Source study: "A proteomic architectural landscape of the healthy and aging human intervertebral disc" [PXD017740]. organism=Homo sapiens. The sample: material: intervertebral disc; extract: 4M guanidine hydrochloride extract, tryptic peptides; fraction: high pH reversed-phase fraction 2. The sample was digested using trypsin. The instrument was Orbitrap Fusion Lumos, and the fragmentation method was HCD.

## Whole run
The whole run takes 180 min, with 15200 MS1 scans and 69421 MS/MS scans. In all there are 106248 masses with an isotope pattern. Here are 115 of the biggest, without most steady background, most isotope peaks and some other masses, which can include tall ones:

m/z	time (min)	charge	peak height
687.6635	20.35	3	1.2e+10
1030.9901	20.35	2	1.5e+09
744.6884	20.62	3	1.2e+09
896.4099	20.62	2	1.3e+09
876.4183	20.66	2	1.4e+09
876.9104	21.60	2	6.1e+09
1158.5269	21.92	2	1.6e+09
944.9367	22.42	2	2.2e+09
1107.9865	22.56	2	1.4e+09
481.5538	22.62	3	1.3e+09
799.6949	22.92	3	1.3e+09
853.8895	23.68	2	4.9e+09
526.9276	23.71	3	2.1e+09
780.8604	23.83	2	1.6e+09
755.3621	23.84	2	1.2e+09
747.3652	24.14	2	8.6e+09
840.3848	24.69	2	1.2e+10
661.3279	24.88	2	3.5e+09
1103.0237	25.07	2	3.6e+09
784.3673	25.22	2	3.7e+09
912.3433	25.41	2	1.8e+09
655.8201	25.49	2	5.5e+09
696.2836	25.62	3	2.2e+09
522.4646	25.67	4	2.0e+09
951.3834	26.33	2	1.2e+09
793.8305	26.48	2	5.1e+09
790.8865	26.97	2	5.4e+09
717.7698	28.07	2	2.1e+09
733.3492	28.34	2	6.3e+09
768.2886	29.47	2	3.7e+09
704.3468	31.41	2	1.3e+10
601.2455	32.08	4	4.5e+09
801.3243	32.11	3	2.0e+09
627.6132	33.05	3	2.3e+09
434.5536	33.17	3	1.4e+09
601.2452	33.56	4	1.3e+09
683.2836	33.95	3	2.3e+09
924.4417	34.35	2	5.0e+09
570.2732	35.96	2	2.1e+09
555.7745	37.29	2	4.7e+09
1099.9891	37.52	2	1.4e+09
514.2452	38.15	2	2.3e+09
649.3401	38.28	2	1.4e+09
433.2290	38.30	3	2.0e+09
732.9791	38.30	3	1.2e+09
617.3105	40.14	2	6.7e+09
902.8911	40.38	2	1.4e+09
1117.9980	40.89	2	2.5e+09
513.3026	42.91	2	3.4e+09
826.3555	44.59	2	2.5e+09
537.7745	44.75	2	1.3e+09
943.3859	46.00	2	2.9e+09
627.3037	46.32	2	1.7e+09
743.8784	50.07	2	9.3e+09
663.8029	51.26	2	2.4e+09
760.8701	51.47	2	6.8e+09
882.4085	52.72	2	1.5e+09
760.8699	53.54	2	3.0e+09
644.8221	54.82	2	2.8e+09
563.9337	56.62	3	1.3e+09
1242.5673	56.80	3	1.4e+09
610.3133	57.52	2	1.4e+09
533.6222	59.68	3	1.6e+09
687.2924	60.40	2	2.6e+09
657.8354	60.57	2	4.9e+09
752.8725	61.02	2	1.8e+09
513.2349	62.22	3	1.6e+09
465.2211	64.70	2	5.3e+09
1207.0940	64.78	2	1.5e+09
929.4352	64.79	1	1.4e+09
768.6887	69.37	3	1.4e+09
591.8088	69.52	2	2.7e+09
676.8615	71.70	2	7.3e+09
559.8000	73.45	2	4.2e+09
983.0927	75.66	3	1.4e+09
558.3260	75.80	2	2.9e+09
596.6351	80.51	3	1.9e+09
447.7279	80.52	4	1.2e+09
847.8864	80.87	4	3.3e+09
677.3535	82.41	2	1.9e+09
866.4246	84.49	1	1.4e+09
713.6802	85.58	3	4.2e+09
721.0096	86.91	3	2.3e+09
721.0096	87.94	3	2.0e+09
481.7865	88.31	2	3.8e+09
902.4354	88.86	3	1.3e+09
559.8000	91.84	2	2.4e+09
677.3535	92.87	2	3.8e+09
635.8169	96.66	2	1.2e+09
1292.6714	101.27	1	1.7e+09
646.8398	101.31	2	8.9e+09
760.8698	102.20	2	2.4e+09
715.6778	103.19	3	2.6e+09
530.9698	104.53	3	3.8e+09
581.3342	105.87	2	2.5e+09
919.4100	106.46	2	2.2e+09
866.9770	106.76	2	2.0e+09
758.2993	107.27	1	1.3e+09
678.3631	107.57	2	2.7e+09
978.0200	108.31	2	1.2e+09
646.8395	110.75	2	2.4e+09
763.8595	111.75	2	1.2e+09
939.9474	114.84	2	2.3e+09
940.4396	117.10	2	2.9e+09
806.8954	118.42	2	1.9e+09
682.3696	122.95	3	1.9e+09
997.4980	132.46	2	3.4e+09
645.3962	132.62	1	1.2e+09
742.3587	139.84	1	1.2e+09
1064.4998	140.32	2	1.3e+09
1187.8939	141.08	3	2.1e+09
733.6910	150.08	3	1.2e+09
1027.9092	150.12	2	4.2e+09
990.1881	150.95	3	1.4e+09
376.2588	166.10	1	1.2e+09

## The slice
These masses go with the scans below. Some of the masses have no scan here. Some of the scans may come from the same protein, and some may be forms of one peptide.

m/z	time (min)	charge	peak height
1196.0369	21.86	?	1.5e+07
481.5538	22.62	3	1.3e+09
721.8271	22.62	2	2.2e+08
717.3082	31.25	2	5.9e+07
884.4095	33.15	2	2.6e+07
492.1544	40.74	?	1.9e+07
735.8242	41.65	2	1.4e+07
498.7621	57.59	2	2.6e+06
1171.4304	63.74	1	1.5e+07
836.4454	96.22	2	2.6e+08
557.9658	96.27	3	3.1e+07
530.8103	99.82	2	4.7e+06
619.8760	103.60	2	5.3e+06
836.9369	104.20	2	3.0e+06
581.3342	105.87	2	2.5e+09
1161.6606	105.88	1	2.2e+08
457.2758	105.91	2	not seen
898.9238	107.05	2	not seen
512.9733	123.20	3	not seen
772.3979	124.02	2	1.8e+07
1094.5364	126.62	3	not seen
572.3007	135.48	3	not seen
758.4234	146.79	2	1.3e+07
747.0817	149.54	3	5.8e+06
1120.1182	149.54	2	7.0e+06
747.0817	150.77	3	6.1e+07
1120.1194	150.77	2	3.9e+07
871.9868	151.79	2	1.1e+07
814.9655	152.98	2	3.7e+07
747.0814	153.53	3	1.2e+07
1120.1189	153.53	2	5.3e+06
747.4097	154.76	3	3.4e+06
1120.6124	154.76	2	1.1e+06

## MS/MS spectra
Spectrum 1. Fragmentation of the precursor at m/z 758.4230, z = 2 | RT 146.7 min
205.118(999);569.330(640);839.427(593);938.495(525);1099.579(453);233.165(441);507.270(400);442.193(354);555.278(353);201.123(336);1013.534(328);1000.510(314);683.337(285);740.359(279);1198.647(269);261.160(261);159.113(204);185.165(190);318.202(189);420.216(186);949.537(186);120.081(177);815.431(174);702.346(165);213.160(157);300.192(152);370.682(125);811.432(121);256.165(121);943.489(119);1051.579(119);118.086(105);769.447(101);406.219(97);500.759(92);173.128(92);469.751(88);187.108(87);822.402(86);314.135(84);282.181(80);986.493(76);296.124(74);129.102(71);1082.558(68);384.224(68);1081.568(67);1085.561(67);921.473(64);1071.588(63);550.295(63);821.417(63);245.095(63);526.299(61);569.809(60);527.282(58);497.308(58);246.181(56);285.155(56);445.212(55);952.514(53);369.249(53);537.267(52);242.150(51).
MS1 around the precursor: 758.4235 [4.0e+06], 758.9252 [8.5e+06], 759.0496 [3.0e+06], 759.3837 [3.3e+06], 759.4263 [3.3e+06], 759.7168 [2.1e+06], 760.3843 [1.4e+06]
Peptide call: FLPSEQIQGVVISV
Chance of being right: 0.99
Protein: Cartilage intermediate layer protein 1 (CILP, O75339)
Identified fragments:
* 118.09 = y1
* 205.12 = y2
* 318.20 = y3
* 261.16 = b2
* 702.35 = b6
* 815.43 = b7
* 943.49 = b8
* 1000.51 = b9
* 1099.58 = b10
* 1198.65 = b11
* 187.11 = y2-H2O
* 300.19 = y3-H2O
* 1081.57 = b10-H2O
* 1082.56 = b10-NH3
* 233.17 = a2
* 1071.59 = a10
* 256.17 = int GVV
* 285.16 = int QGV
* 296.12 = int PSE-H2O
* 314.14 = int PSE
* 369.25 = int GVVI
* 384.22 = int QGVV
* 442.19 = int PSEQ
* 555.28 = int PSEQI
* 683.34 = int PSEQIQ
* 120.08 = imm(F)

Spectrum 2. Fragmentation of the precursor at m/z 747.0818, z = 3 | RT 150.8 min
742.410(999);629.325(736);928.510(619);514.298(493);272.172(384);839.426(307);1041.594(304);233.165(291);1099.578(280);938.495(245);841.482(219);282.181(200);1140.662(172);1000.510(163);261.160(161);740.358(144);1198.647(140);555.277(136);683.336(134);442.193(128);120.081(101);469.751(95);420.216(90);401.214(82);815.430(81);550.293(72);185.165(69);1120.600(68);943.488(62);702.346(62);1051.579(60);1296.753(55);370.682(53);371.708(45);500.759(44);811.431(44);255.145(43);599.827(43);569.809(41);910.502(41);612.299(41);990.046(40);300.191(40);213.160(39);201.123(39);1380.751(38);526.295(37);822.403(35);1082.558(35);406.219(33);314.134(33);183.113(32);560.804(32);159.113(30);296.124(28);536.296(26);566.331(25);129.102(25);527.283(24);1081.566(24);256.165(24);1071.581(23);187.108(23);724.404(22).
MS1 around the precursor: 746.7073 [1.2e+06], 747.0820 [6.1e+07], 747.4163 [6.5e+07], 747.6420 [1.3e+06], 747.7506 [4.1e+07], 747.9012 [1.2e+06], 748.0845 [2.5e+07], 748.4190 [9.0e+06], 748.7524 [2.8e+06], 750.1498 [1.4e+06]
Against scan 1, the neutral mass is about 723.39 Da heavier. The peaks in common include scan 1's b2, b6, b7, b8, b9, b10 and b11. Shifted by that mass: that scan's y1 to 841.48 (y7 here), y2 to 928.51 (y8 here), y3 to 1041.59 (y9 here).
Peptide call: FLPSEQIQGVVISVIN[+0.9840]LEPR
Chance of being right: 0.99
Protein: Cartilage intermediate layer protein 1 (CILP, O75339)
Identified fragments:
* 272.17 = y2
* 401.21 = y3
* 514.30 = y4
* 629.33 = y5
* 742.41 = y6
* 371.71 = y6(2+)
* 841.48 = y7
* 928.51 = y8
* 1041.59 = y9
* 1140.66 = y10
* 1296.75 = y12
* 990.05 = y18(2+)
* 261.16 = b2
* 702.35 = b6
* 815.43 = b7
* 943.49 = b8
* 1000.51 = b9
* 1099.58 = b10
* 1198.65 = b11
* 255.15 = y2-NH3
* 612.30 = y5-NH3
* 724.40 = y6-H2O
* 910.50 = y8-H2O
* 1081.57 = b10-H2O
* 1082.56 = b10-NH3
* 1380.75 = b13-H2O
* 233.17 = a2
* 1071.58 = a10
* 159.11 = int SV-CO
* 183.11 = int IS-H2O
* 185.17 = int VI-CO
* 187.11 = int SV
* 201.12 = int IS
* 213.16 = int VI
* 256.17 = int GVV
* 282.18 = int VIS-H2O
* 296.12 = int PSE-H2O
* 300.19 = int VIS
* 314.13 = int PSE
* 442.19 = int PSEQ
* 555.28 = int PSEQI
* 683.34 = int PSEQIQ
* 120.08 = imm(F)

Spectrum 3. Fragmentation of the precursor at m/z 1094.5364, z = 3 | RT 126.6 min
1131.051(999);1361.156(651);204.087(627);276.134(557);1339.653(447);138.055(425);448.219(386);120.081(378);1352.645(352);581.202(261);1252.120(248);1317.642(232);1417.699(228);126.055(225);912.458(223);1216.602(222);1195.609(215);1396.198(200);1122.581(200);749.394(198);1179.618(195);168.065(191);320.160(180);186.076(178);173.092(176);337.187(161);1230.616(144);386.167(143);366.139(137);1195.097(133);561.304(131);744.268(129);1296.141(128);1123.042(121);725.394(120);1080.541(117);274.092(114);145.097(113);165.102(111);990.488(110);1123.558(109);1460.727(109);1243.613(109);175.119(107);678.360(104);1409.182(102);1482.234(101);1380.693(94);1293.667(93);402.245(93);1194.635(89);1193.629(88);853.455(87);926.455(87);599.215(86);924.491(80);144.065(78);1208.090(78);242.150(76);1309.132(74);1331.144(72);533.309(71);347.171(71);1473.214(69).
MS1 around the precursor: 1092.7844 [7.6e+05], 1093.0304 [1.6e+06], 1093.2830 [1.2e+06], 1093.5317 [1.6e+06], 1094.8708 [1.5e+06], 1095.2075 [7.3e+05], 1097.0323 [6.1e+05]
Peptide call: TAFQISMAK[+43.0058]PRPNSAEESNGPIYAFENLR
Chance of being right: 0.90
Protein: Cartilage intermediate layer protein 1 (CILP, O75339)
Identified fragments:
* 175.12 = y1
* 402.25 = y3
* 678.36 = y5
* 749.39 = y6
* 912.46 = y7
* 1179.62 = y10
* 1293.67 = y11
* 1380.69 = y12
* 1131.05 = y20(2+)
* 1216.60 = y21(2+)
* 1252.12 = y22(2+)
* 1317.64 = y23(2+)
* 1361.16 = y24(2+)
* 1417.70 = y25(2+)
* 173.09 = b2
* 320.16 = b3
* 448.22 = b4
* 561.30 = b5
* 1208.09 = y21-NH3(2+)
* 1243.61 = y22-NH3(2+)
* 1309.13 = y23-NH3(2+)
* 1352.65 = y24-NH3(2+)
* 1409.18 = y25-NH3(2+)
* 1473.21 = y26-NH3(2+)
* 145.10 = a2
* 533.31 = a5
* 242.15 = int QI
* 276.13 = int FQ
* 347.17 = int AFQ
* 120.08 = imm(F)

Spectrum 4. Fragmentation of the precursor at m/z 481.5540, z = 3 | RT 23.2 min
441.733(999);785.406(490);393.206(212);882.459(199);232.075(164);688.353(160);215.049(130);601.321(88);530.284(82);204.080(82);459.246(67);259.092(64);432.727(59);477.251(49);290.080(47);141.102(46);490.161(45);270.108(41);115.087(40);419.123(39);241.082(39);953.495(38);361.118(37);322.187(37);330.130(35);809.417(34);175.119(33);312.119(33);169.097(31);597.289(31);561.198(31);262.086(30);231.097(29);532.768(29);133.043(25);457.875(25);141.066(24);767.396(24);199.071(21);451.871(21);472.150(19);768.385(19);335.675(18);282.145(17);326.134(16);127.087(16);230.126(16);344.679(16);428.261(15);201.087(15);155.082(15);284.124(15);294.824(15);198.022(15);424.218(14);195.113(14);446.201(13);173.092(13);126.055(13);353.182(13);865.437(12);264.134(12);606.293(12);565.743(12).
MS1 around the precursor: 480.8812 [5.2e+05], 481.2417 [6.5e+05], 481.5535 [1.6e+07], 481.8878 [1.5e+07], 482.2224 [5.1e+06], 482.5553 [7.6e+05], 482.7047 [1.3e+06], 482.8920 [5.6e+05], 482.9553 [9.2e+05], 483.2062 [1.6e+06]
Peptide call: AC[+57.0215]EEAPPSAAHFR
Chance of being right: 0.99
Protein: Cartilage intermediate layer protein 1 (CILP, O75339)
Identified fragments:
* 175.12 = y1
* 322.19 = y2
* 459.25 = y3
* 230.13 = y3(2+)
* 530.28 = y4
* 601.32 = y5
* 688.35 = y6
* 344.68 = y6(2+)
* 785.41 = y7
* 393.21 = y7(2+)
* 882.46 = y8
* 441.73 = y8(2+)
* 953.50 = y9
* 477.25 = y9(2+)
* 606.29 = y11(2+)
* 457.88 = y12(3+)
* 232.08 = b2
* 361.12 = b3
* 490.16 = b4
* 561.20 = b5
* 335.68 = y6-H2O(2+)
* 767.40 = y7-H2O
* 768.39 = y7-NH3
* 865.44 = y8-NH3
* 432.73 = y8-H2O(2+)
* 532.77 = y10-H2O(2+)
* 597.29 = y11-H2O(2+)
* 472.15 = b4-H2O
* 204.08 = a2
* 141.10 = int AP-CO
* 169.10 = int AP
* 173.09 = int EA-CO
* 195.11 = int PP
* 201.09 = int EA
* 231.10 = int EE-CO
* 241.08 = int EE-H2O
* 259.09 = int EE
* 262.09 = int C[+57.0215]E-CO
* 264.13 = int PPS-H2O
* 282.15 = int PPS
* 290.08 = int C[+57.0215]E
* 312.12 = int EEA-H2O
* 330.13 = int EEA
* 353.18 = int APPS
* 419.12 = int C[+57.0215]EE
* 424.22 = int PPSAA
* 133.04 = imm(C(cam))

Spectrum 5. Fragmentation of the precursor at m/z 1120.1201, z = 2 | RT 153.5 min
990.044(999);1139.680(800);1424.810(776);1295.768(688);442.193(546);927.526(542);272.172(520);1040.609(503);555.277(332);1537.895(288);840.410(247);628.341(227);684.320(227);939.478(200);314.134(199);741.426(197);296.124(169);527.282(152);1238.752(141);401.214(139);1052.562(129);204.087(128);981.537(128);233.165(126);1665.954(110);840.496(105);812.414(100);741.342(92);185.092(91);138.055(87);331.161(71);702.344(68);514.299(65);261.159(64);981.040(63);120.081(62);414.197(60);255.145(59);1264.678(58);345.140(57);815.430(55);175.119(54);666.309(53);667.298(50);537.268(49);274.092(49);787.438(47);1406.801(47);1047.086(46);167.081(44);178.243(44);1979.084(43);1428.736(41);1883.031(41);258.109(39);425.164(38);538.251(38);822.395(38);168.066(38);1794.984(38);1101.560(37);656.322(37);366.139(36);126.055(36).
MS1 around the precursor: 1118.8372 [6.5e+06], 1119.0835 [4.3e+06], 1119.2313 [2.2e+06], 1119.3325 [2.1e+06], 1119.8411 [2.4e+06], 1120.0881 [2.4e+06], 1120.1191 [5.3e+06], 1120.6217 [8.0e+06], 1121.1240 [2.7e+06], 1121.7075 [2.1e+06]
The same neutral mass as scan 2, at another charge, but 3 min later. A modification may sit on another residue here, which would move the fragments between the two sites. Shared peaks include that scan's b2, b6, b7, y2, y3, y4 and y18(2+).
Peptide call: FLPSEQIQ[+0.9840]GVVISVINLEPR
Chance of being right: 0.99
Protein: Cartilage intermediate layer protein 1 (CILP, O75339)
Identified fragments:
* 175.12 = y1
* 272.17 = y2
* 401.21 = y3
* 514.30 = y4
* 628.34 = y5
* 741.43 = y6
* 840.50 = y7
* 927.53 = y8
* 1040.61 = y9
* 1139.68 = y10
* 1238.75 = y11
* 1295.77 = y12
* 1424.81 = y13
* 1537.90 = y14
* 1665.95 = y15
* 1794.98 = y16
* 1979.08 = y18
* 990.04 = y18(2+)
* 261.16 = b2
* 702.34 = b6
* 815.43 = b7
* 255.15 = y2-NH3
* 1406.80 = y13-H2O
* 981.04 = y18-H2O(2+)
* 981.54 = y18-NH3(2+)
* 233.17 = a2
* 787.44 = a7
* 167.08 = int PS-H2O
* 185.09 = int PS
* 258.11 = int EQ
* 296.12 = int PSE-H2O
* 314.13 = int PSE
* 345.14 = int SEQ
* 442.19 = int PSEQ
* 555.28 = int PSEQI
* 684.32 = int PSEQIQ[+0.9840]
* 120.08 = imm(F)

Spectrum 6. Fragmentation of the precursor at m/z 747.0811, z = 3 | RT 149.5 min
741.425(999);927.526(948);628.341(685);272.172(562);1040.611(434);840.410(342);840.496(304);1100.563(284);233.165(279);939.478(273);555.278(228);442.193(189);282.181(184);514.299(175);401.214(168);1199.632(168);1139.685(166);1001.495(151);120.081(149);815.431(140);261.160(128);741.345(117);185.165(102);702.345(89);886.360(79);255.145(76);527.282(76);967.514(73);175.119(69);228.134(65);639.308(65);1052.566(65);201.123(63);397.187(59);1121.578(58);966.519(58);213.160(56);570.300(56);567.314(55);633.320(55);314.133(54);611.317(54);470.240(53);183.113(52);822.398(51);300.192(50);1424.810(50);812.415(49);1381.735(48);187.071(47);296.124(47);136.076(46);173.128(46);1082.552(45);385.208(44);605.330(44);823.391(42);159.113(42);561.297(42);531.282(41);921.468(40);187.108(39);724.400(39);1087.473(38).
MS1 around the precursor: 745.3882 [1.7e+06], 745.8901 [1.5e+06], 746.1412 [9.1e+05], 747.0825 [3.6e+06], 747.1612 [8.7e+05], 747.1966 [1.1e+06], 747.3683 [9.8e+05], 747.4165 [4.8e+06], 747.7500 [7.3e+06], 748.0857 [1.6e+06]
Same precursor as scan 2. A modification may sit on another residue here, which would move the fragments between the two sites. Shared peaks include scan 2's b2, b6, b7, y2, y3 and y4.
Peptide call: FLPSEQIQ[+0.9840]GVVISVINLEPR
Chance of being right: 0.95
Protein: Cartilage intermediate layer protein 1 (CILP, O75339)
Identified fragments:
* 175.12 = y1
* 272.17 = y2
* 401.21 = y3
* 514.30 = y4
* 628.34 = y5
* 741.43 = y6
* 840.50 = y7
* 927.53 = y8
* 1040.61 = y9
* 1139.69 = y10
* 1424.81 = y13
* 261.16 = b2
* 702.35 = b6
* 815.43 = b7
* 1001.50 = b9
* 1100.56 = b10
* 1199.63 = b11
* 255.15 = y2-NH3
* 611.32 = y5-NH3
* 724.40 = y6-NH3
* 1082.55 = b10-H2O
* 1381.74 = b13-H2O
* 233.17 = a2
* 159.11 = int SV-CO
* 173.13 = int IS-CO
* 183.11 = int IS-H2O
* 185.17 = int VI-CO
* 187.07 = int Q[+0.9840]G
* 187.11 = int SV
* 201.12 = int IS
* 213.16 = int VI
* 228.13 = int IN
* 282.18 = int VIS-H2O
* 296.12 = int PSE-H2O
* 300.19 = int VIS
* 314.13 = int PSE
* 385.21 = int Q[+0.9840]GVV
* 442.19 = int PSEQ
* 555.28 = int PSEQI
* 120.08 = imm(F)

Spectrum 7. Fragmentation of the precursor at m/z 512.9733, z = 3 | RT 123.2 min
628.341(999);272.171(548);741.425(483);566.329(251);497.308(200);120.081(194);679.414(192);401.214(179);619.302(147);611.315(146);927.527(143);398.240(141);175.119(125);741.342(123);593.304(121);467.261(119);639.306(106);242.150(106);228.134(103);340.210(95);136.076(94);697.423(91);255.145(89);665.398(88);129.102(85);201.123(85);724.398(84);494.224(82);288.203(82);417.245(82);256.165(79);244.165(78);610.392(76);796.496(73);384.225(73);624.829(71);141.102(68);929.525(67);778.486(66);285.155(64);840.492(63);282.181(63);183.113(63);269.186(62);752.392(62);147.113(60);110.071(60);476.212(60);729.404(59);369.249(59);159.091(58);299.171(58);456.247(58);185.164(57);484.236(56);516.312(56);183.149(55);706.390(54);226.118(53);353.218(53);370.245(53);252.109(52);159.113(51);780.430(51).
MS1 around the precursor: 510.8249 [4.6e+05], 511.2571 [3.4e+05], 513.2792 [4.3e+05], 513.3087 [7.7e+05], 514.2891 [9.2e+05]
Against scan 6, the neutral mass is about 702.32 Da lighter. Recurring here: scan 6's y1, y2, y3, y5, y6, y7 and y8. Moved by the same mass: scan 6's b9 to 299.17 (b3 here), b10 to 398.24 (b4 here), b11 to 497.31 (b5 here).
Peptide call: IQGVVISVINLEPR
Chance of being right: 0.99
Protein: Cartilage intermediate layer protein 1 (CILP, O75339)
Identified fragments:
* 175.12 = y1
* 272.17 = y2
* 401.21 = y3
* 628.34 = y5
* 741.43 = y6
* 840.49 = y7
* 927.53 = y8
* 242.15 = b2
* 299.17 = b3
* 398.24 = b4
* 497.31 = b5
* 610.39 = b6
* 697.42 = b7
* 796.50 = b8
* 255.15 = y2-NH3
* 611.32 = y5-NH3
* 724.40 = y6-NH3
* 679.41 = b7-H2O
* 778.49 = b8-H2O
* 370.25 = a4
* 183.11 = int IS-H2O
* 201.12 = int IS
* 228.13 = int IN
* 256.17 = int GVV
* 285.16 = int QGV
* 369.25 = int GVVI
* 384.23 = int QGVV

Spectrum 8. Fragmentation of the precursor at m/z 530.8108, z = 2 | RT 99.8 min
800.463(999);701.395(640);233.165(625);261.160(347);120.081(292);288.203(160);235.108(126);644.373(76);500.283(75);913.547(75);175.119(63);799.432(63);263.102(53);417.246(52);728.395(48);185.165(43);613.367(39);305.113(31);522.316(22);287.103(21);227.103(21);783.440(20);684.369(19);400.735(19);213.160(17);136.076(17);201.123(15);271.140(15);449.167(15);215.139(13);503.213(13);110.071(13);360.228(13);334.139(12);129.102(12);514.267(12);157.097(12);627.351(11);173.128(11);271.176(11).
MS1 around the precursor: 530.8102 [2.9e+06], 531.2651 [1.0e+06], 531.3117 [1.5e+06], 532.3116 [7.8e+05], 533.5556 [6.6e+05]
Peptide call: FLVGNLEIR
Chance of being right: 0.99
Protein: Cartilage intermediate layer protein 1 (CILP, O75339)
Identified fragments:
* 175.12 = y1
* 288.20 = y2
* 701.40 = y6
* 800.46 = y7
* 400.74 = y7(2+)
* 913.55 = y8
* 261.16 = b2
* 360.23 = b3
* 417.25 = b4
* 644.37 = b6
* 271.18 = y2-NH3
* 684.37 = y6-NH3
* 783.44 = y7-NH3
* 514.27 = b5-NH3
* 627.35 = b6-NH3
* 233.17 = a2
* 129.10 = int VG-CO
* 157.10 = int VG
* 185.17 = int LV-CO
* 213.16 = int LV
* 271.14 = int VGN
* 120.08 = imm(F)

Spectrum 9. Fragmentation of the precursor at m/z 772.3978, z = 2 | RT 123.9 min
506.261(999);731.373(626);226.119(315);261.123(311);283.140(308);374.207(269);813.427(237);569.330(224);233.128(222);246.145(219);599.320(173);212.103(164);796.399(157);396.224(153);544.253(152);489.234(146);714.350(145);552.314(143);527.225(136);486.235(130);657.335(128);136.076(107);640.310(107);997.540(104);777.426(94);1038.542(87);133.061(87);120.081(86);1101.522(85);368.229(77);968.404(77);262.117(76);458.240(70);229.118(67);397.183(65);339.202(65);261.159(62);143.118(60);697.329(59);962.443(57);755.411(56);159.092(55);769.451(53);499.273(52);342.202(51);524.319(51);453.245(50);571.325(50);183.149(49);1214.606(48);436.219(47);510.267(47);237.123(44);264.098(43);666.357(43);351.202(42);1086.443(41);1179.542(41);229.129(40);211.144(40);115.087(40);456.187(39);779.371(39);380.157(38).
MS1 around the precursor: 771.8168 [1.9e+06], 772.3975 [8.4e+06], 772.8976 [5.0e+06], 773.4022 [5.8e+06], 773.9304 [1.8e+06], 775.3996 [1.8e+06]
Peptide call: FNPNAIGVPQPYLN
Chance of being right: 0.98
Protein: Cartilage intermediate layer protein 1 (CILP, O75339)
Identified fragments:
* 133.06 = y1
* 246.15 = y2
* 506.26 = y4
* 731.37 = y6
* 262.12 = b2
* 544.25 = b5
* 657.34 = b6
* 714.35 = b7
* 813.43 = b8
* 1038.54 = b10
* 229.12 = y2-NH3
* 489.23 = y4-NH3
* 456.19 = b4-NH3
* 527.23 = b5-NH3
* 640.31 = b6-NH3
* 697.33 = b7-NH3
* 796.40 = b8-NH3
* 212.10 = int NP
* 226.12 = int PQ
* 233.13 = int PY-CO
* 261.12 = int PY
* 283.14 = int PNA
* 374.21 = int PYL
* 396.22 = int PNAI
* 397.18 = int NPNA
* 453.25 = int PNAIG
* 486.24 = int PQPY
* 552.31 = int PNAIGV
* 599.32 = int PQPYL
* 120.08 = imm(F)
* 136.08 = imm(Y)

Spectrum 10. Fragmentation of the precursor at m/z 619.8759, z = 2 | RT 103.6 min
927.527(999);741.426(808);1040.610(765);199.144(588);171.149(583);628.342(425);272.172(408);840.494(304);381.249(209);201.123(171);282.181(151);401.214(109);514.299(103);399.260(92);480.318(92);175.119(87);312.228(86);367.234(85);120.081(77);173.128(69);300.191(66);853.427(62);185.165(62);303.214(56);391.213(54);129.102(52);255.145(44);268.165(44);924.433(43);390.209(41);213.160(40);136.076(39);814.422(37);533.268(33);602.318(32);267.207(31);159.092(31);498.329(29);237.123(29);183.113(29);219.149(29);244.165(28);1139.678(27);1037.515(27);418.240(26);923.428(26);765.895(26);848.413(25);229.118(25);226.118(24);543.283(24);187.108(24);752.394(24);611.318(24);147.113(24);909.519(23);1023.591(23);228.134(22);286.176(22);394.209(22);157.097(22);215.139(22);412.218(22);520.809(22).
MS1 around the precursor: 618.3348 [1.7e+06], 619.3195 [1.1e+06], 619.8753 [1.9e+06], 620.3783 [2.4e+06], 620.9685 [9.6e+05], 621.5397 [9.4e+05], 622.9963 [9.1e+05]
Relative to scan 7, this peptide measures about 298.16 Da lighter. Shared peaks include scan 7's y1, y2, y3, y5, y6, y7 and y8. Moved by the same mass: that scan's b5 to 199.14 (b2 here), b6 to 312.23 (b3 here), b7 to 399.26 (b4 here), b8 to 498.33 (b5 here).
Peptide call: VVISVINLEPR
Chance of being right: 0.99
Protein: Cartilage intermediate layer protein 1 (CILP, O75339)
Identified fragments:
* 175.12 = y1
* 272.17 = y2
* 401.21 = y3
* 514.30 = y4
* 628.34 = y5
* 741.43 = y6
* 840.49 = y7
* 927.53 = y8
* 1040.61 = y9
* 520.81 = y9(2+)
* 1139.68 = y10
* 199.14 = b2
* 312.23 = b3
* 399.26 = b4
* 498.33 = b5
* 255.15 = y2-NH3
* 611.32 = y5-NH3
* 909.52 = y8-H2O
* 1023.59 = y9-NH3
* 381.25 = b4-H2O
* 480.32 = b5-H2O
* 171.15 = a2
* 173.13 = int IS-CO
* 183.11 = int IS-H2O
* 185.17 = int VI-CO
* 187.11 = int SV
* 201.12 = int IS
* 213.16 = int VI
* 228.13 = int IN
* 282.18 = int VIS-H2O
* 300.19 = int VIS

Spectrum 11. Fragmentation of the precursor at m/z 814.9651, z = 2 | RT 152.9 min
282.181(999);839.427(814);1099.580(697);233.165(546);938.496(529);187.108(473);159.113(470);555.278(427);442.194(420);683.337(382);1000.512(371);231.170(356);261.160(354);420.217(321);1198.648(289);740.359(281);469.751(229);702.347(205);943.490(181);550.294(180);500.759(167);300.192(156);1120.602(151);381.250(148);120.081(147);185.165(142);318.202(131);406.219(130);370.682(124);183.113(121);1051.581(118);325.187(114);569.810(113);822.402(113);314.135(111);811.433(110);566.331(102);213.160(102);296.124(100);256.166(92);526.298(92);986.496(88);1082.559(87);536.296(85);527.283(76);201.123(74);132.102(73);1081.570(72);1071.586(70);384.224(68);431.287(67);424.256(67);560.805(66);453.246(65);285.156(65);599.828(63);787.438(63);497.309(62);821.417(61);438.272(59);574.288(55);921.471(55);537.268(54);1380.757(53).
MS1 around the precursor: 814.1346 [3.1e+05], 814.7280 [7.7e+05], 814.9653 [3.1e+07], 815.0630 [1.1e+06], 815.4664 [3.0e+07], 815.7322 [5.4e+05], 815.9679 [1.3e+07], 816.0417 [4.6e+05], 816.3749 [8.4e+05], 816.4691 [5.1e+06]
Compared with scan 1, this peptide measures about 113.08 Da heavier. Recurring here: scan 1's b2, b6, b8, b9, b10 and b11. Shifted by that mass: that scan's y1 to 231.17 (y2 here), y2 to 318.20 (y3 here), y3 to 431.29 (y4 here).
Peptide call: FLPSEQIQGVVISVI
Chance of being right: 0.99
Protein: Cartilage intermediate layer protein 1 (CILP, O75339)
Identified fragments:
* 132.10 = y1
* 231.17 = y2
* 318.20 = y3
* 431.29 = y4
* 261.16 = b2
* 574.29 = b5
* 702.35 = b6
* 943.49 = b8
* 1000.51 = b9
* 1099.58 = b10
* 1198.65 = b11
* 213.16 = y2-H2O
* 300.19 = y3-H2O
* 1081.57 = b10-H2O
* 1082.56 = b10-NH3
* 1380.76 = b13-H2O
* 233.17 = a2
* 1071.59 = a10
* 256.17 = int GVV
* 285.16 = int QGV
* 296.12 = int PSE-H2O
* 314.14 = int PSE
* 384.22 = int QGVV
* 442.19 = int PSEQ
* 555.28 = int PSEQI
* 683.34 = int PSEQIQ
* 120.08 = imm(F)

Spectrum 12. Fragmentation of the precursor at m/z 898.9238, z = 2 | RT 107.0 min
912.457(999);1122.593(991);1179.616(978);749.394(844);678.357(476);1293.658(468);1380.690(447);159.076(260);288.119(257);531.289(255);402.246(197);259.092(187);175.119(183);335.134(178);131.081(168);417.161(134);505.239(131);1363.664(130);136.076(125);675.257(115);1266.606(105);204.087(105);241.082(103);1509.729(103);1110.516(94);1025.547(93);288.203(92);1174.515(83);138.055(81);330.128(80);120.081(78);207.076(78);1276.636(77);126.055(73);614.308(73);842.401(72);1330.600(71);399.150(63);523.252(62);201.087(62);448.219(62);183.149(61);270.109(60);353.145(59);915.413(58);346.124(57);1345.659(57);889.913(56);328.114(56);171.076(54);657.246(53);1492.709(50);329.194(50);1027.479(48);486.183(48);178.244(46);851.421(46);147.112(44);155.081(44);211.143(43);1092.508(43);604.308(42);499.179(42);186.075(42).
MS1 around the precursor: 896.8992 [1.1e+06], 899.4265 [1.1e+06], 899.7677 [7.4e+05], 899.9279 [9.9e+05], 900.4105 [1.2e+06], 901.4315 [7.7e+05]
Compared with scan 3, the neutral mass is about 1484.75 Da lighter. Shared peaks include that scan's y1, y3, y5, y6, y7, y10, y11 and y12.
Peptide call: SAEESNGPIYAFENLR
Chance of being right: 0.99
Protein: Cartilage intermediate layer protein 1 (CILP, O75339)
Identified fragments:
* 175.12 = y1
* 288.20 = y2
* 402.25 = y3
* 531.29 = y4
* 678.36 = y5
* 749.39 = y6
* 912.46 = y7
* 1025.55 = y8
* 1122.59 = y9
* 1179.62 = y10
* 1293.66 = y11
* 1380.69 = y12
* 1509.73 = y13
* 159.08 = b2
* 288.12 = b3
* 417.16 = b4
* 675.26 = b7
* 1276.64 = y11-NH3
* 1363.66 = y12-NH3
* 1492.71 = y13-NH3
* 270.11 = b3-H2O
* 399.15 = b4-H2O
* 486.18 = b5-H2O
* 657.25 = b7-H2O
* 131.08 = a2
* 889.91 = parent-H2O(2+)
* 155.08 = int GP
* 183.15 = int PI-CO
* 201.09 = int AE
* 211.14 = int PI
* 241.08 = int EE-H2O
* 259.09 = int EE
* 328.11 = int EES-H2O
* 330.13 = int AEE
* 346.12 = int EES
* 120.08 = imm(F)
* 136.08 = imm(Y)

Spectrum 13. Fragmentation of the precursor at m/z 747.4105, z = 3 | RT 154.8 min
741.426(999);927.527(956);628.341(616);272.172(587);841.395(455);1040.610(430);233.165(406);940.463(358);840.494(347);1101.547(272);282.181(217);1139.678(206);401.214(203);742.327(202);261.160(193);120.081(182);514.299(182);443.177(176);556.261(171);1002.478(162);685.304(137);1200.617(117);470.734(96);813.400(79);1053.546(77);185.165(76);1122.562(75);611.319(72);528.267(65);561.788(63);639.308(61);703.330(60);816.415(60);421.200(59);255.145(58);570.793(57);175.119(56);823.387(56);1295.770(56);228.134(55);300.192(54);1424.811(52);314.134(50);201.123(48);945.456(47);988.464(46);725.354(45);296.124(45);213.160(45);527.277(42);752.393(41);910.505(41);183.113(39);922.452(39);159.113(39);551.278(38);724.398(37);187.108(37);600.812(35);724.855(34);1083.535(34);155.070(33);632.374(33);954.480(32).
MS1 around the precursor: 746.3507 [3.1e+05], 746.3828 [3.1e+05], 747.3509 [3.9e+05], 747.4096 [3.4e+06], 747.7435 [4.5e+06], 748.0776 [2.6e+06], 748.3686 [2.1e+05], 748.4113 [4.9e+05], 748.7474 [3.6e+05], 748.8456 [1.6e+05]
Relative to scan 5, this peptide measures about 0.98 Da heavier. Shared peaks include scan 5's y5, y6, y7, y8, y9, y10, y12 and y13. Moved by the same mass: that scan's b6 to 703.33, b7 to 816.42.
Peptide call: FLPSEQ[+0.9840]IQ[+0.9840]GVVISVINLEPR
Chance of being right: 0.95
Protein: Cartilage intermediate layer protein 1 (CILP, O75339)
Identified fragments:
* 175.12 = y1
* 272.17 = y2
* 401.21 = y3
* 514.30 = y4
* 628.34 = y5
* 741.43 = y6
* 840.49 = y7
* 927.53 = y8
* 1040.61 = y9
* 1139.68 = y10
* 1295.77 = y12
* 1424.81 = y13
* 261.16 = b2
* 703.33 = b6
* 816.42 = b7
* 945.46 = b8
* 1002.48 = b9
* 1101.55 = b10
* 1200.62 = b11
* 255.15 = y2-NH3
* 611.32 = y5-NH3
* 724.40 = y6-NH3
* 910.51 = y8-NH3
* 1083.54 = b10-H2O
* 233.17 = a2
* 159.11 = int SV-CO
* 183.11 = int IS-H2O
* 185.17 = int VI-CO
* 187.11 = int SV
* 201.12 = int IS
* 213.16 = int VI
* 228.13 = int IN
* 282.18 = int VIS-H2O
* 296.12 = int PSE-H2O
* 300.19 = int VIS
* 314.13 = int PSE
* 443.18 = int PSEQ[+0.9840]
* 556.26 = int PSEQ[+0.9840]I
* 685.30 = int PSEQ[+0.9840]IQ[+0.9840]
* 120.08 = imm(F)

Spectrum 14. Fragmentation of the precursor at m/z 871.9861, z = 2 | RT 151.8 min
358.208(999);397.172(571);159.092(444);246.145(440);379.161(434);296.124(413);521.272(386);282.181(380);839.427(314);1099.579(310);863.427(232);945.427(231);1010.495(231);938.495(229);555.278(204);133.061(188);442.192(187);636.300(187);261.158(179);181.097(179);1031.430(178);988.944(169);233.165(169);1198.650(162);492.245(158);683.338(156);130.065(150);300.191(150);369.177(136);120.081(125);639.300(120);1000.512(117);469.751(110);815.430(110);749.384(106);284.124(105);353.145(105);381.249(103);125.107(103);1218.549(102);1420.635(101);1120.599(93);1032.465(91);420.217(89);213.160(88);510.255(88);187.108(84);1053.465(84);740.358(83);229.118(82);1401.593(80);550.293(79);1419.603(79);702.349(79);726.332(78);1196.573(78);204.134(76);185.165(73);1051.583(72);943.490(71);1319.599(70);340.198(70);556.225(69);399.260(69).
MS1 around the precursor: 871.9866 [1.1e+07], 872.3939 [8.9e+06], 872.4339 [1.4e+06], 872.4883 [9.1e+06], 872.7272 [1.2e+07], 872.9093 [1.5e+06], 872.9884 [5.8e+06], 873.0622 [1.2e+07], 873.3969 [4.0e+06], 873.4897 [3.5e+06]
Against scan 11, this peptide measures about 114.04 Da heavier. Shared peaks include that scan's b2, b6, b8, b9, b10 and b11. Moved by the same mass: scan 11's y1 to 246.15 (y2 here).
Peptide call: FLPSEQIQGVVISVIN
Chance of being right: 0.99
Protein: Cartilage intermediate layer protein 1 (CILP, O75339)
Identified fragments:
* 133.06 = y1
* 246.15 = y2
* 261.16 = b2
* 702.35 = b6
* 815.43 = b7
* 943.49 = b8
* 1000.51 = b9
* 1099.58 = b10
* 1198.65 = b11
* 229.12 = y2-NH3
* 233.17 = a2
* 282.18 = int VIS-H2O
* 300.19 = int VIS
* 399.26 = int VVIS
* 442.19 = int PSEQ
* 555.28 = int PSEQI
* 683.34 = int PSEQIQ
* 120.08 = imm(F)

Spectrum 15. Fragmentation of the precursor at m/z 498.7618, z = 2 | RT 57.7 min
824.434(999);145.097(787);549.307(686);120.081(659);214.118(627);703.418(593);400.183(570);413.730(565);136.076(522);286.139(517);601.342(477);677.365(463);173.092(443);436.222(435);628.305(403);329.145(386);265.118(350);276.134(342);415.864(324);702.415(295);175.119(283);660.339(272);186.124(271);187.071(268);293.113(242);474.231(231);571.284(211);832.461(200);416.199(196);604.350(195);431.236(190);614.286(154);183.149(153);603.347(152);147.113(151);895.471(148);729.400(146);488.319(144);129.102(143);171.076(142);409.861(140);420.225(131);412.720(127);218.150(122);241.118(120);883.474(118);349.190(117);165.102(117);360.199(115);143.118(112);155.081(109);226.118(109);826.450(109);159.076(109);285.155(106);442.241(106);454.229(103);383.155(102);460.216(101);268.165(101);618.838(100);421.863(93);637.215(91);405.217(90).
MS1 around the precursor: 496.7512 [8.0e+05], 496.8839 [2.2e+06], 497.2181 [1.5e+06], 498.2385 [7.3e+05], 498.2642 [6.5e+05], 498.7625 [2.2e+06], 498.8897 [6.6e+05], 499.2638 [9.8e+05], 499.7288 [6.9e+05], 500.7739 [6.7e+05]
Peptide call: TAFQISMAK
Chance of being right: 0.99
Protein: Cartilage intermediate layer protein 1 (CILP, O75339)
Identified fragments:
* 147.11 = y1
* 218.15 = y2
* 349.19 = y3
* 436.22 = y4
* 549.31 = y5
* 677.37 = y6
* 824.43 = y7
* 412.72 = y7(2+)
* 895.47 = y8
* 173.09 = b2
* 129.10 = y1-H2O
* 660.34 = y6-NH3
* 155.08 = b2-H2O
* 145.10 = a2
* 120.08 = imm(F)

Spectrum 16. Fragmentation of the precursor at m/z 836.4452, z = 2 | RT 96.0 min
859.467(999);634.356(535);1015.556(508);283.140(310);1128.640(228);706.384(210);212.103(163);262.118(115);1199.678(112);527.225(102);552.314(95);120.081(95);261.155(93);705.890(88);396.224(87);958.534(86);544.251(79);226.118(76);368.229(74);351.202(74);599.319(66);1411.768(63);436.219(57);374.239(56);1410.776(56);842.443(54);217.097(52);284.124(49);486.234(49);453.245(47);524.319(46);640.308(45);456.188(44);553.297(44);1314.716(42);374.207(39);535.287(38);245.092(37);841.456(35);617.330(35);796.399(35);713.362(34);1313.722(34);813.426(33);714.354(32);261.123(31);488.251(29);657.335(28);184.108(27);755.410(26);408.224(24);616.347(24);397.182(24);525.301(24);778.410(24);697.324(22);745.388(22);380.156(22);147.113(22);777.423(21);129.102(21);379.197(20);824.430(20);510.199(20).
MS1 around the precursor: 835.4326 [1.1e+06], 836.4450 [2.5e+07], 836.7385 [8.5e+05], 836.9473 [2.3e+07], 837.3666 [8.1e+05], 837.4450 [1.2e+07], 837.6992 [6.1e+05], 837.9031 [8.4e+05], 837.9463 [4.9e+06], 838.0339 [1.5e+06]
Compared with scan 9, this peptide measures about 128.09 Da heavier. The peaks in common include scan 9's b2, b5, b6, b7 and b8. Moved by the same mass: that scan's y1 to 261.16 (y2 here), y2 to 374.24 (y3 here), y4 to 634.36 (y5 here), y6 to 859.47 (y7 here).
Peptide call: FNPNAIGVPQPYLNK
Chance of being right: 0.99
Protein: Cartilage intermediate layer protein 1 (CILP, O75339)
Identified fragments:
* 147.11 = y1
* 261.16 = y2
* 374.24 = y3
* 634.36 = y5
* 859.47 = y7
* 958.53 = y8
* 1015.56 = y9
* 1128.64 = y10
* 1199.68 = y11
* 1313.72 = y12
* 1410.78 = y13
* 705.89 = y13(2+)
* 262.12 = b2
* 544.25 = b5
* 657.34 = b6
* 714.35 = b7
* 813.43 = b8
* 129.10 = y1-H2O
* 617.33 = y5-NH3
* 745.39 = y6-NH3
* 842.44 = y7-NH3
* 245.09 = b2-NH3
* 456.19 = b4-NH3
* 527.23 = b5-NH3
* 640.31 = b6-NH3
* 697.32 = b7-NH3
* 796.40 = b8-NH3
* 184.11 = int NP-CO
* 212.10 = int NP
* 226.12 = int PQ
* 261.12 = int PY
* 283.14 = int PNA
* 374.21 = int PYL
* 396.22 = int PNAI
* 397.18 = int NPNA
* 453.25 = int PNAIG
* 486.23 = int PQPY
* 488.25 = int PYLN
* 552.31 = int PNAIGV
* 599.32 = int PQPYL
* 713.36 = int PQPYLN
* 120.08 = imm(F)
* 1314.72 = y12 13C
* 1411.77 = y13 13C

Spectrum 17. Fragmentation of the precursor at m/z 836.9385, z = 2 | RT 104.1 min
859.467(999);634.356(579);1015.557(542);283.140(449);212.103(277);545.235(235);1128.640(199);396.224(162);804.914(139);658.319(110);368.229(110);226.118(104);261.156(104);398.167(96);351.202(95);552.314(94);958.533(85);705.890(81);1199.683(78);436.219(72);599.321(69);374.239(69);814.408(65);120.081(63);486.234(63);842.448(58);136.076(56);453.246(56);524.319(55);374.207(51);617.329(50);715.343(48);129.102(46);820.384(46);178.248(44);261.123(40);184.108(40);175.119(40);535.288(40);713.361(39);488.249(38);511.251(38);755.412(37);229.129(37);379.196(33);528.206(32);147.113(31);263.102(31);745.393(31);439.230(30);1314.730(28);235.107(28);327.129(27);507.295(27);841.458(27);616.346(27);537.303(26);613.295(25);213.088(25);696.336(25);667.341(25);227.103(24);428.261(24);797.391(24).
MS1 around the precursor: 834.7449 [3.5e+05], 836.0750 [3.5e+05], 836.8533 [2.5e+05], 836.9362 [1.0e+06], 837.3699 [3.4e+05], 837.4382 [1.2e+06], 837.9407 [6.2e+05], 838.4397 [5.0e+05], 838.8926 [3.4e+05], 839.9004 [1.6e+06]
Compared with scan 16, the neutral mass is about 0.99 Da heavier. Shared peaks include that scan's y3, y5, y7, y8, y9, y10, y11 and y13(2+). Moved by the same mass: that scan's b2 to 263.10, b5 to 545.24, b6 to 658.32, b7 to 715.34, b8 to 814.41.
Peptide call: FN[+0.9840]PNAIGVPQPYLNK
Chance of being right: 0.99
Protein: Cartilage intermediate layer protein 1 (CILP, O75339)
Identified fragments:
* 147.11 = y1
* 261.16 = y2
* 374.24 = y3
* 537.30 = y4
* 634.36 = y5
* 859.47 = y7
* 958.53 = y8
* 1015.56 = y9
* 1128.64 = y10
* 1199.68 = y11
* 705.89 = y13(2+)
* 263.10 = b2
* 545.24 = b5
* 658.32 = b6
* 715.34 = b7
* 814.41 = b8
* 129.10 = y1-H2O
* 617.33 = y5-NH3
* 745.39 = y6-NH3
* 842.45 = y7-NH3
* 528.21 = b5-NH3
* 235.11 = a2
* 184.11 = int PN-CO
* 212.10 = int PN
* 213.09 = int N[+0.9840]P
* 226.12 = int PQ
* 261.12 = int PY
* 283.14 = int PNA
* 327.13 = int N[+0.9840]PN
* 374.21 = int PYL
* 396.22 = int PNAI
* 398.17 = int N[+0.9840]PNA
* 453.25 = int PNAIG
* 486.23 = int PQPY
* 488.25 = int PYLN
* 552.31 = int PNAIGV
* 599.32 = int PQPYL
* 713.36 = int PQPYLN
* 120.08 = imm(F)
* 136.08 = imm(Y)

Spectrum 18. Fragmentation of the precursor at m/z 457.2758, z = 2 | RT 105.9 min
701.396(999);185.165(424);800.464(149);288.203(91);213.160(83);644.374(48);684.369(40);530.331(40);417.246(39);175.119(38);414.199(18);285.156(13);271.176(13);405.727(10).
Compared with scan 8, the neutral mass is about 147.07 Da lighter. The peaks in common include that scan's y1, y2, y6 and y7. Shifted by that mass: scan 8's b3 to 213.16 (b2 here).
Peptide call: LVGNLEIR
Chance of being right: 0.99
Protein: Cartilage intermediate layer protein 1 (CILP, O75339)
Identified fragments:
* 175.12 = y1
* 288.20 = y2
* 417.25 = y3
* 530.33 = y4
* 644.37 = y5
* 701.40 = y6
* 800.46 = y7
* 213.16 = b2
* 271.18 = y2-NH3
* 684.37 = y6-NH3
* 185.17 = a2
* 285.16 = int GNL
* 414.20 = int GNLE

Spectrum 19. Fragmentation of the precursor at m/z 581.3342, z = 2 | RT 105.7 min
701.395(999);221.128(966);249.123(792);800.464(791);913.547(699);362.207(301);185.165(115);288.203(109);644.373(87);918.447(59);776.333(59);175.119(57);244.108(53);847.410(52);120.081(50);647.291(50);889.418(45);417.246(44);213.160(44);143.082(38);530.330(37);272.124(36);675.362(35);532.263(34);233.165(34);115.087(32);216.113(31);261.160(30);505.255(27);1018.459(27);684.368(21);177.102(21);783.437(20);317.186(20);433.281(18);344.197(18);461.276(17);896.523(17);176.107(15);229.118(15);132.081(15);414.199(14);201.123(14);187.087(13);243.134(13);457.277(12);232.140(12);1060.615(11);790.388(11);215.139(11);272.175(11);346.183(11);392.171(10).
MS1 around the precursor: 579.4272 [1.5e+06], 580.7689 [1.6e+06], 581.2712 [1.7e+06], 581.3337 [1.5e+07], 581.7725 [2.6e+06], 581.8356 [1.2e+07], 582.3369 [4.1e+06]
Relative to scan 8, this peptide measures about 101.05 Da heavier. Shared peaks include that scan's y1, y2, y6, y7 and y8. Shifted by that mass: scan 8's b2 to 362.21 (b3 here), b3 to 461.28 (b4 here).
Peptide call: TFLVGNLEIR
Chance of being right: 0.99
Protein: Cartilage intermediate layer protein 1 (CILP, O75339)
Identified fragments:
* 175.12 = y1
* 288.20 = y2
* 417.25 = y3
* 530.33 = y4
* 644.37 = y5
* 701.40 = y6
* 800.46 = y7
* 913.55 = y8
* 457.28 = y8(2+)
* 1060.62 = y9
* 249.12 = b2
* 362.21 = b3
* 461.28 = b4
* 684.37 = y6-NH3
* 783.44 = y7-NH3
* 896.52 = y8-NH3
* 344.20 = b3-H2O
* 221.13 = a2
* 433.28 = a4
* 185.17 = int LV-CO
* 213.16 = int LV
* 215.14 = int LE-CO
* 233.17 = int FL-CO
* 243.13 = int LE
* 261.16 = int FL
* 414.20 = int GNLE
* 120.08 = imm(F)

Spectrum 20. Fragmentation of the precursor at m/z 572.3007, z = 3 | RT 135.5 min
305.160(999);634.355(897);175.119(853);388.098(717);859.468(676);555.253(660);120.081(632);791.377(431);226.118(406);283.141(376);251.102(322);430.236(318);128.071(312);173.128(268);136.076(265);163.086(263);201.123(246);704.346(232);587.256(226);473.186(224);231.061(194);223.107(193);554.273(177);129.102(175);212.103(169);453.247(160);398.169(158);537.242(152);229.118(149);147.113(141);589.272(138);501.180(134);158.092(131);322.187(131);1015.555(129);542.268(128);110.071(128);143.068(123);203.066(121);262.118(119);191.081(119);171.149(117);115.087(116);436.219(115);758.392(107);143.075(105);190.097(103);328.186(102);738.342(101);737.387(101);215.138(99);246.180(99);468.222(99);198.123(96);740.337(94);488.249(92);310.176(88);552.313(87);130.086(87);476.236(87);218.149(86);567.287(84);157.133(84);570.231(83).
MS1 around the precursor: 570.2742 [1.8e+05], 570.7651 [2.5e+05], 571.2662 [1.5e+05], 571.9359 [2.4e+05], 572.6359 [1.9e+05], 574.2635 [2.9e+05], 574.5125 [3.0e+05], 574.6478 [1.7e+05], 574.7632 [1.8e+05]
Peptide call: no confident match

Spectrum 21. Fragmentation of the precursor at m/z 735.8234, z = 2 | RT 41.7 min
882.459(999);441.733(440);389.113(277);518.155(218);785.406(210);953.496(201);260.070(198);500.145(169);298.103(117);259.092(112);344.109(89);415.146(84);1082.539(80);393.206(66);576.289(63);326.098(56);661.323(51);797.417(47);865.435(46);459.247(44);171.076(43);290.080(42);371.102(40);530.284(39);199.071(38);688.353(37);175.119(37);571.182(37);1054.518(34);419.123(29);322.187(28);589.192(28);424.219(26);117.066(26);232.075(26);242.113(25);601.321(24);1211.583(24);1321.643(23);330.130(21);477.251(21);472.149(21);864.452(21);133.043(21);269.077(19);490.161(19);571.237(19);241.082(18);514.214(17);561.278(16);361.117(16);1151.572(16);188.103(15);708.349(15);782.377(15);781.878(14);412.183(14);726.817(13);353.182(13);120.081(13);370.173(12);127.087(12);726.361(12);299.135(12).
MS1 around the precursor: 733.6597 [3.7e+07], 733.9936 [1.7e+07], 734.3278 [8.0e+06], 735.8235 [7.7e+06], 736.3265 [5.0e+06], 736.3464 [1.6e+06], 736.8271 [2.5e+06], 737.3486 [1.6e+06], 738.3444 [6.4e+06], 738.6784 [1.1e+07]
Compared with scan 4, the neutral mass is about 27.99 Da heavier. Recurring here: that scan's y5, y6, y7, y7(2+), y8, y8(2+), y9 and y9(2+). Moved by the same mass: that scan's b2 to 260.07, b3 to 389.11, b4 to 518.16, b5 to 589.19.
Peptide call: [+27.9949]-AC[+57.0215]EEAPPSAAHFR
Chance of being right: 0.85
Protein: Cartilage intermediate layer protein 1 (CILP, O75339)
Identified fragments:
* 175.12 = y1
* 322.19 = y2
* 459.25 = y3
* 530.28 = y4
* 601.32 = y5
* 688.35 = y6
* 785.41 = y7
* 393.21 = y7(2+)
* 882.46 = y8
* 441.73 = y8(2+)
* 953.50 = y9
* 477.25 = y9(2+)
* 1082.54 = y10
* 1211.58 = y11
* 260.07 = b2
* 389.11 = b3
* 518.16 = b4
* 589.19 = b5
* 864.45 = y8-H2O
* 865.44 = y8-NH3
* 371.10 = b3-H2O
* 500.15 = b4-H2O
* 571.18 = b5-H2O
* 232.08 = a2
* 361.12 = a3
* 490.16 = a4
* 726.82 = parent-H2O(2+)
* 241.08 = int EE-H2O
* 259.09 = int EE
* 290.08 = int C[+57.0215]E
* 330.13 = int EEA
* 353.18 = int APPS
* 419.12 = int C[+57.0215]EE
* 424.22 = int PPSAA
* 561.28 = int PPSAAH
* 120.08 = imm(F)
* 133.04 = imm(C(cam))

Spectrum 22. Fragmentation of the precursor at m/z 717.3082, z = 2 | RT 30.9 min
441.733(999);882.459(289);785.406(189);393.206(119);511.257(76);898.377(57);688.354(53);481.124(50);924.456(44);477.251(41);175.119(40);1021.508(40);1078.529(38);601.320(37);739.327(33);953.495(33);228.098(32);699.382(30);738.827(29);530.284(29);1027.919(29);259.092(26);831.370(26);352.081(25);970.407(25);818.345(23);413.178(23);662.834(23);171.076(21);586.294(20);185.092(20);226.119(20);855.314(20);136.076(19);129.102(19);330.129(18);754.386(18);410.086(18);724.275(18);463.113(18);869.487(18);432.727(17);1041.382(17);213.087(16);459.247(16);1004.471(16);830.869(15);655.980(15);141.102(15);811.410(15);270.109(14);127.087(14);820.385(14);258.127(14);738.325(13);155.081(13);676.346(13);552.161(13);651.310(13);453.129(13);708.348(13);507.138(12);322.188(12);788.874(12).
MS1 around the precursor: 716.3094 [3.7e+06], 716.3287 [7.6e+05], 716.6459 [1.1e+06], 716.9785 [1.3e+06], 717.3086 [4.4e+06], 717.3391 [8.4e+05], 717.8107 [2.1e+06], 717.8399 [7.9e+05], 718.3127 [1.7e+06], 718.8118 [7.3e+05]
Against scan 4, this peptide measures about 9.04 Da lighter. Shared peaks include that scan's y5, y6, y7, y7(2+), y8, y8(2+), y9 and y9(2+). Shifted by that mass: that scan's b3 to 352.08, b4 to 481.12, b5 to 552.16.
Peptide call: AC[+47.9847]EEAPPSAAHFR
Chance of being right: 0.85
Protein: Cartilage intermediate layer protein 1 (CILP, O75339)
Identified fragments:
* 175.12 = y1
* 322.19 = y2
* 459.25 = y3
* 530.28 = y4
* 601.32 = y5
* 688.35 = y6
* 785.41 = y7
* 393.21 = y7(2+)
* 882.46 = y8
* 441.73 = y8(2+)
* 953.50 = y9
* 477.25 = y9(2+)
* 352.08 = b3
* 481.12 = b4
* 552.16 = b5
* 432.73 = y8-H2O(2+)
* 463.11 = b4-H2O
* 453.13 = a4
* 185.09 = int PS
* 259.09 = int EE
* 330.13 = int EEA
* 410.09 = int C[+47.9847]EE

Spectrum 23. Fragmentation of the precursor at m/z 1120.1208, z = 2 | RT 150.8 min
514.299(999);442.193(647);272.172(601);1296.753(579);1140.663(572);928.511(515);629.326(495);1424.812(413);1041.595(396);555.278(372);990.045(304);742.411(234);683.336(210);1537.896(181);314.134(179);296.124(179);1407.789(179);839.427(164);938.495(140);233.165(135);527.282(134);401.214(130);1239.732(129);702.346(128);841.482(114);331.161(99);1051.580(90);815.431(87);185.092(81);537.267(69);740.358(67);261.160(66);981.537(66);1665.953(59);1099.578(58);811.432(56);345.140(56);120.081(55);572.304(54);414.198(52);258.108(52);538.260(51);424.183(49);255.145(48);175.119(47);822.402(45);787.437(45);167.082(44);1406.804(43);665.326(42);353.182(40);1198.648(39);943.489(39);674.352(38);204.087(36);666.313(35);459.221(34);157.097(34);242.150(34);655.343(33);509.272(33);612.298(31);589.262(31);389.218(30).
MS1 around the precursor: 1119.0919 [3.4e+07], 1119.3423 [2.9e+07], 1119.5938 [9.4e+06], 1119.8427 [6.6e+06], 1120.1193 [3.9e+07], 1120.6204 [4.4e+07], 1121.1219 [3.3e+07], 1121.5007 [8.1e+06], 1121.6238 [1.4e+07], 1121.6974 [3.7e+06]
The same precursor as scan 5, but 3 min earlier. A modification may sit on another residue here, which would move the fragments between the two sites. The peaks in common include that scan's y1, y2, y3, y4, y13, y14, y15 and y18(2+).
Peptide call: FLPSEQIQGVVISVIN[+0.9840]LEPR
Chance of being right: 0.99
Protein: Cartilage intermediate layer protein 1 (CILP, O75339)
Identified fragments:
* 175.12 = y1
* 272.17 = y2
* 401.21 = y3
* 514.30 = y4
* 629.33 = y5
* 742.41 = y6
* 841.48 = y7
* 928.51 = y8
* 1041.60 = y9
* 1140.66 = y10
* 1239.73 = y11
* 1296.75 = y12
* 1424.81 = y13
* 1537.90 = y14
* 1665.95 = y15
* 990.05 = y18(2+)
* 261.16 = b2
* 702.35 = b6
* 815.43 = b7
* 943.49 = b8
* 1099.58 = b10
* 1198.65 = b11
* 255.15 = y2-NH3
* 612.30 = y5-NH3
* 1406.80 = y13-H2O
* 1407.79 = y13-NH3
* 981.54 = y18-NH3(2+)
* 233.17 = a2
* 674.35 = a6
* 787.44 = a7
* 157.10 = int GV
* 167.08 = int PS-H2O
* 185.09 = int PS
* 242.15 = int QI
* 258.11 = int EQ
* 296.12 = int PSE-H2O
* 314.13 = int PSE
* 345.14 = int SEQ
* 442.19 = int PSEQ
* 555.28 = int PSEQI
* 683.34 = int PSEQIQ
* 120.08 = imm(F)

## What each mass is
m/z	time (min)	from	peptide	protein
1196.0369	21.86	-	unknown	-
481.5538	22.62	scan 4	AC[+57.0215]EEAPPSAAHFR	CILP
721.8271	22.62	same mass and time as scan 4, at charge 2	AC[+57.0215]EEAPPSAAHFR	CILP
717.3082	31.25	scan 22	AC[+47.9847]EEAPPSAAHFR	CILP
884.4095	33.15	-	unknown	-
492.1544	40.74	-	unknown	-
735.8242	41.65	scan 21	[+27.9949]-AC[+57.0215]EEAPPSAAHFR	CILP
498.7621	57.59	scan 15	TAFQISMAK	CILP
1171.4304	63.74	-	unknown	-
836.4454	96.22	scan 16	FNPNAIGVPQPYLNK	CILP
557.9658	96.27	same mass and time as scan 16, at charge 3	FNPNAIGVPQPYLNK	CILP
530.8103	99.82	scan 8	FLVGNLEIR	CILP
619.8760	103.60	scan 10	VVISVINLEPR	CILP
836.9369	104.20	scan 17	FN[+0.9840]PNAIGVPQPYLNK	CILP
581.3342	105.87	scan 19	TFLVGNLEIR	CILP
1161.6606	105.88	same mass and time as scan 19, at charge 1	TFLVGNLEIR	CILP
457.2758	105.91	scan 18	LVGNLEIR	CILP
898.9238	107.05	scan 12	SAEESNGPIYAFENLR	CILP
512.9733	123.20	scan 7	IQGVVISVINLEPR	CILP
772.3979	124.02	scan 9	FNPNAIGVPQPYLN	CILP
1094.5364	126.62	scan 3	TAFQISMAK[+43.0058]PRPNSAEESNGPIYAFENLR	CILP
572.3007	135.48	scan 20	unknown	-
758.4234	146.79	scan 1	FLPSEQIQGVVISV	CILP
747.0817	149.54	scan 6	FLPSEQIQ[+0.9840]GVVISVINLEPR	CILP
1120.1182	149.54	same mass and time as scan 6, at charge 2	FLPSEQIQ[+0.9840]GVVISVINLEPR	CILP
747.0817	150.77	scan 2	FLPSEQIQGVVISVIN[+0.9840]LEPR	CILP
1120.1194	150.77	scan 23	FLPSEQIQGVVISVIN[+0.9840]LEPR	CILP
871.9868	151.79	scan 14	FLPSEQIQGVVISVIN	CILP
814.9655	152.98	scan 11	FLPSEQIQGVVISVI	CILP
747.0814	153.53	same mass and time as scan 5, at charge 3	FLPSEQIQ[+0.9840]GVVISVINLEPR	CILP
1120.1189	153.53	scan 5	FLPSEQIQ[+0.9840]GVVISVINLEPR	CILP
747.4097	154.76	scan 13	FLPSEQ[+0.9840]IQ[+0.9840]GVVISVINLEPR	CILP
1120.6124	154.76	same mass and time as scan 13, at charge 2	FLPSEQ[+0.9840]IQ[+0.9840]GVVISVINLEPR	CILP

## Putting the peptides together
- Scans 1, 2, 3, 4, 5, 6, 7, 8, 9, 10, 11, 12, 13, 14, 15, 16, 17, 18, 19, 21, 22 and 23: 15 peptides of Cartilage intermediate layer protein 1 (CILP, O75339). These scans cover residues 728-737, 764-783, 842-856 and 872-913 of its 1184 residues.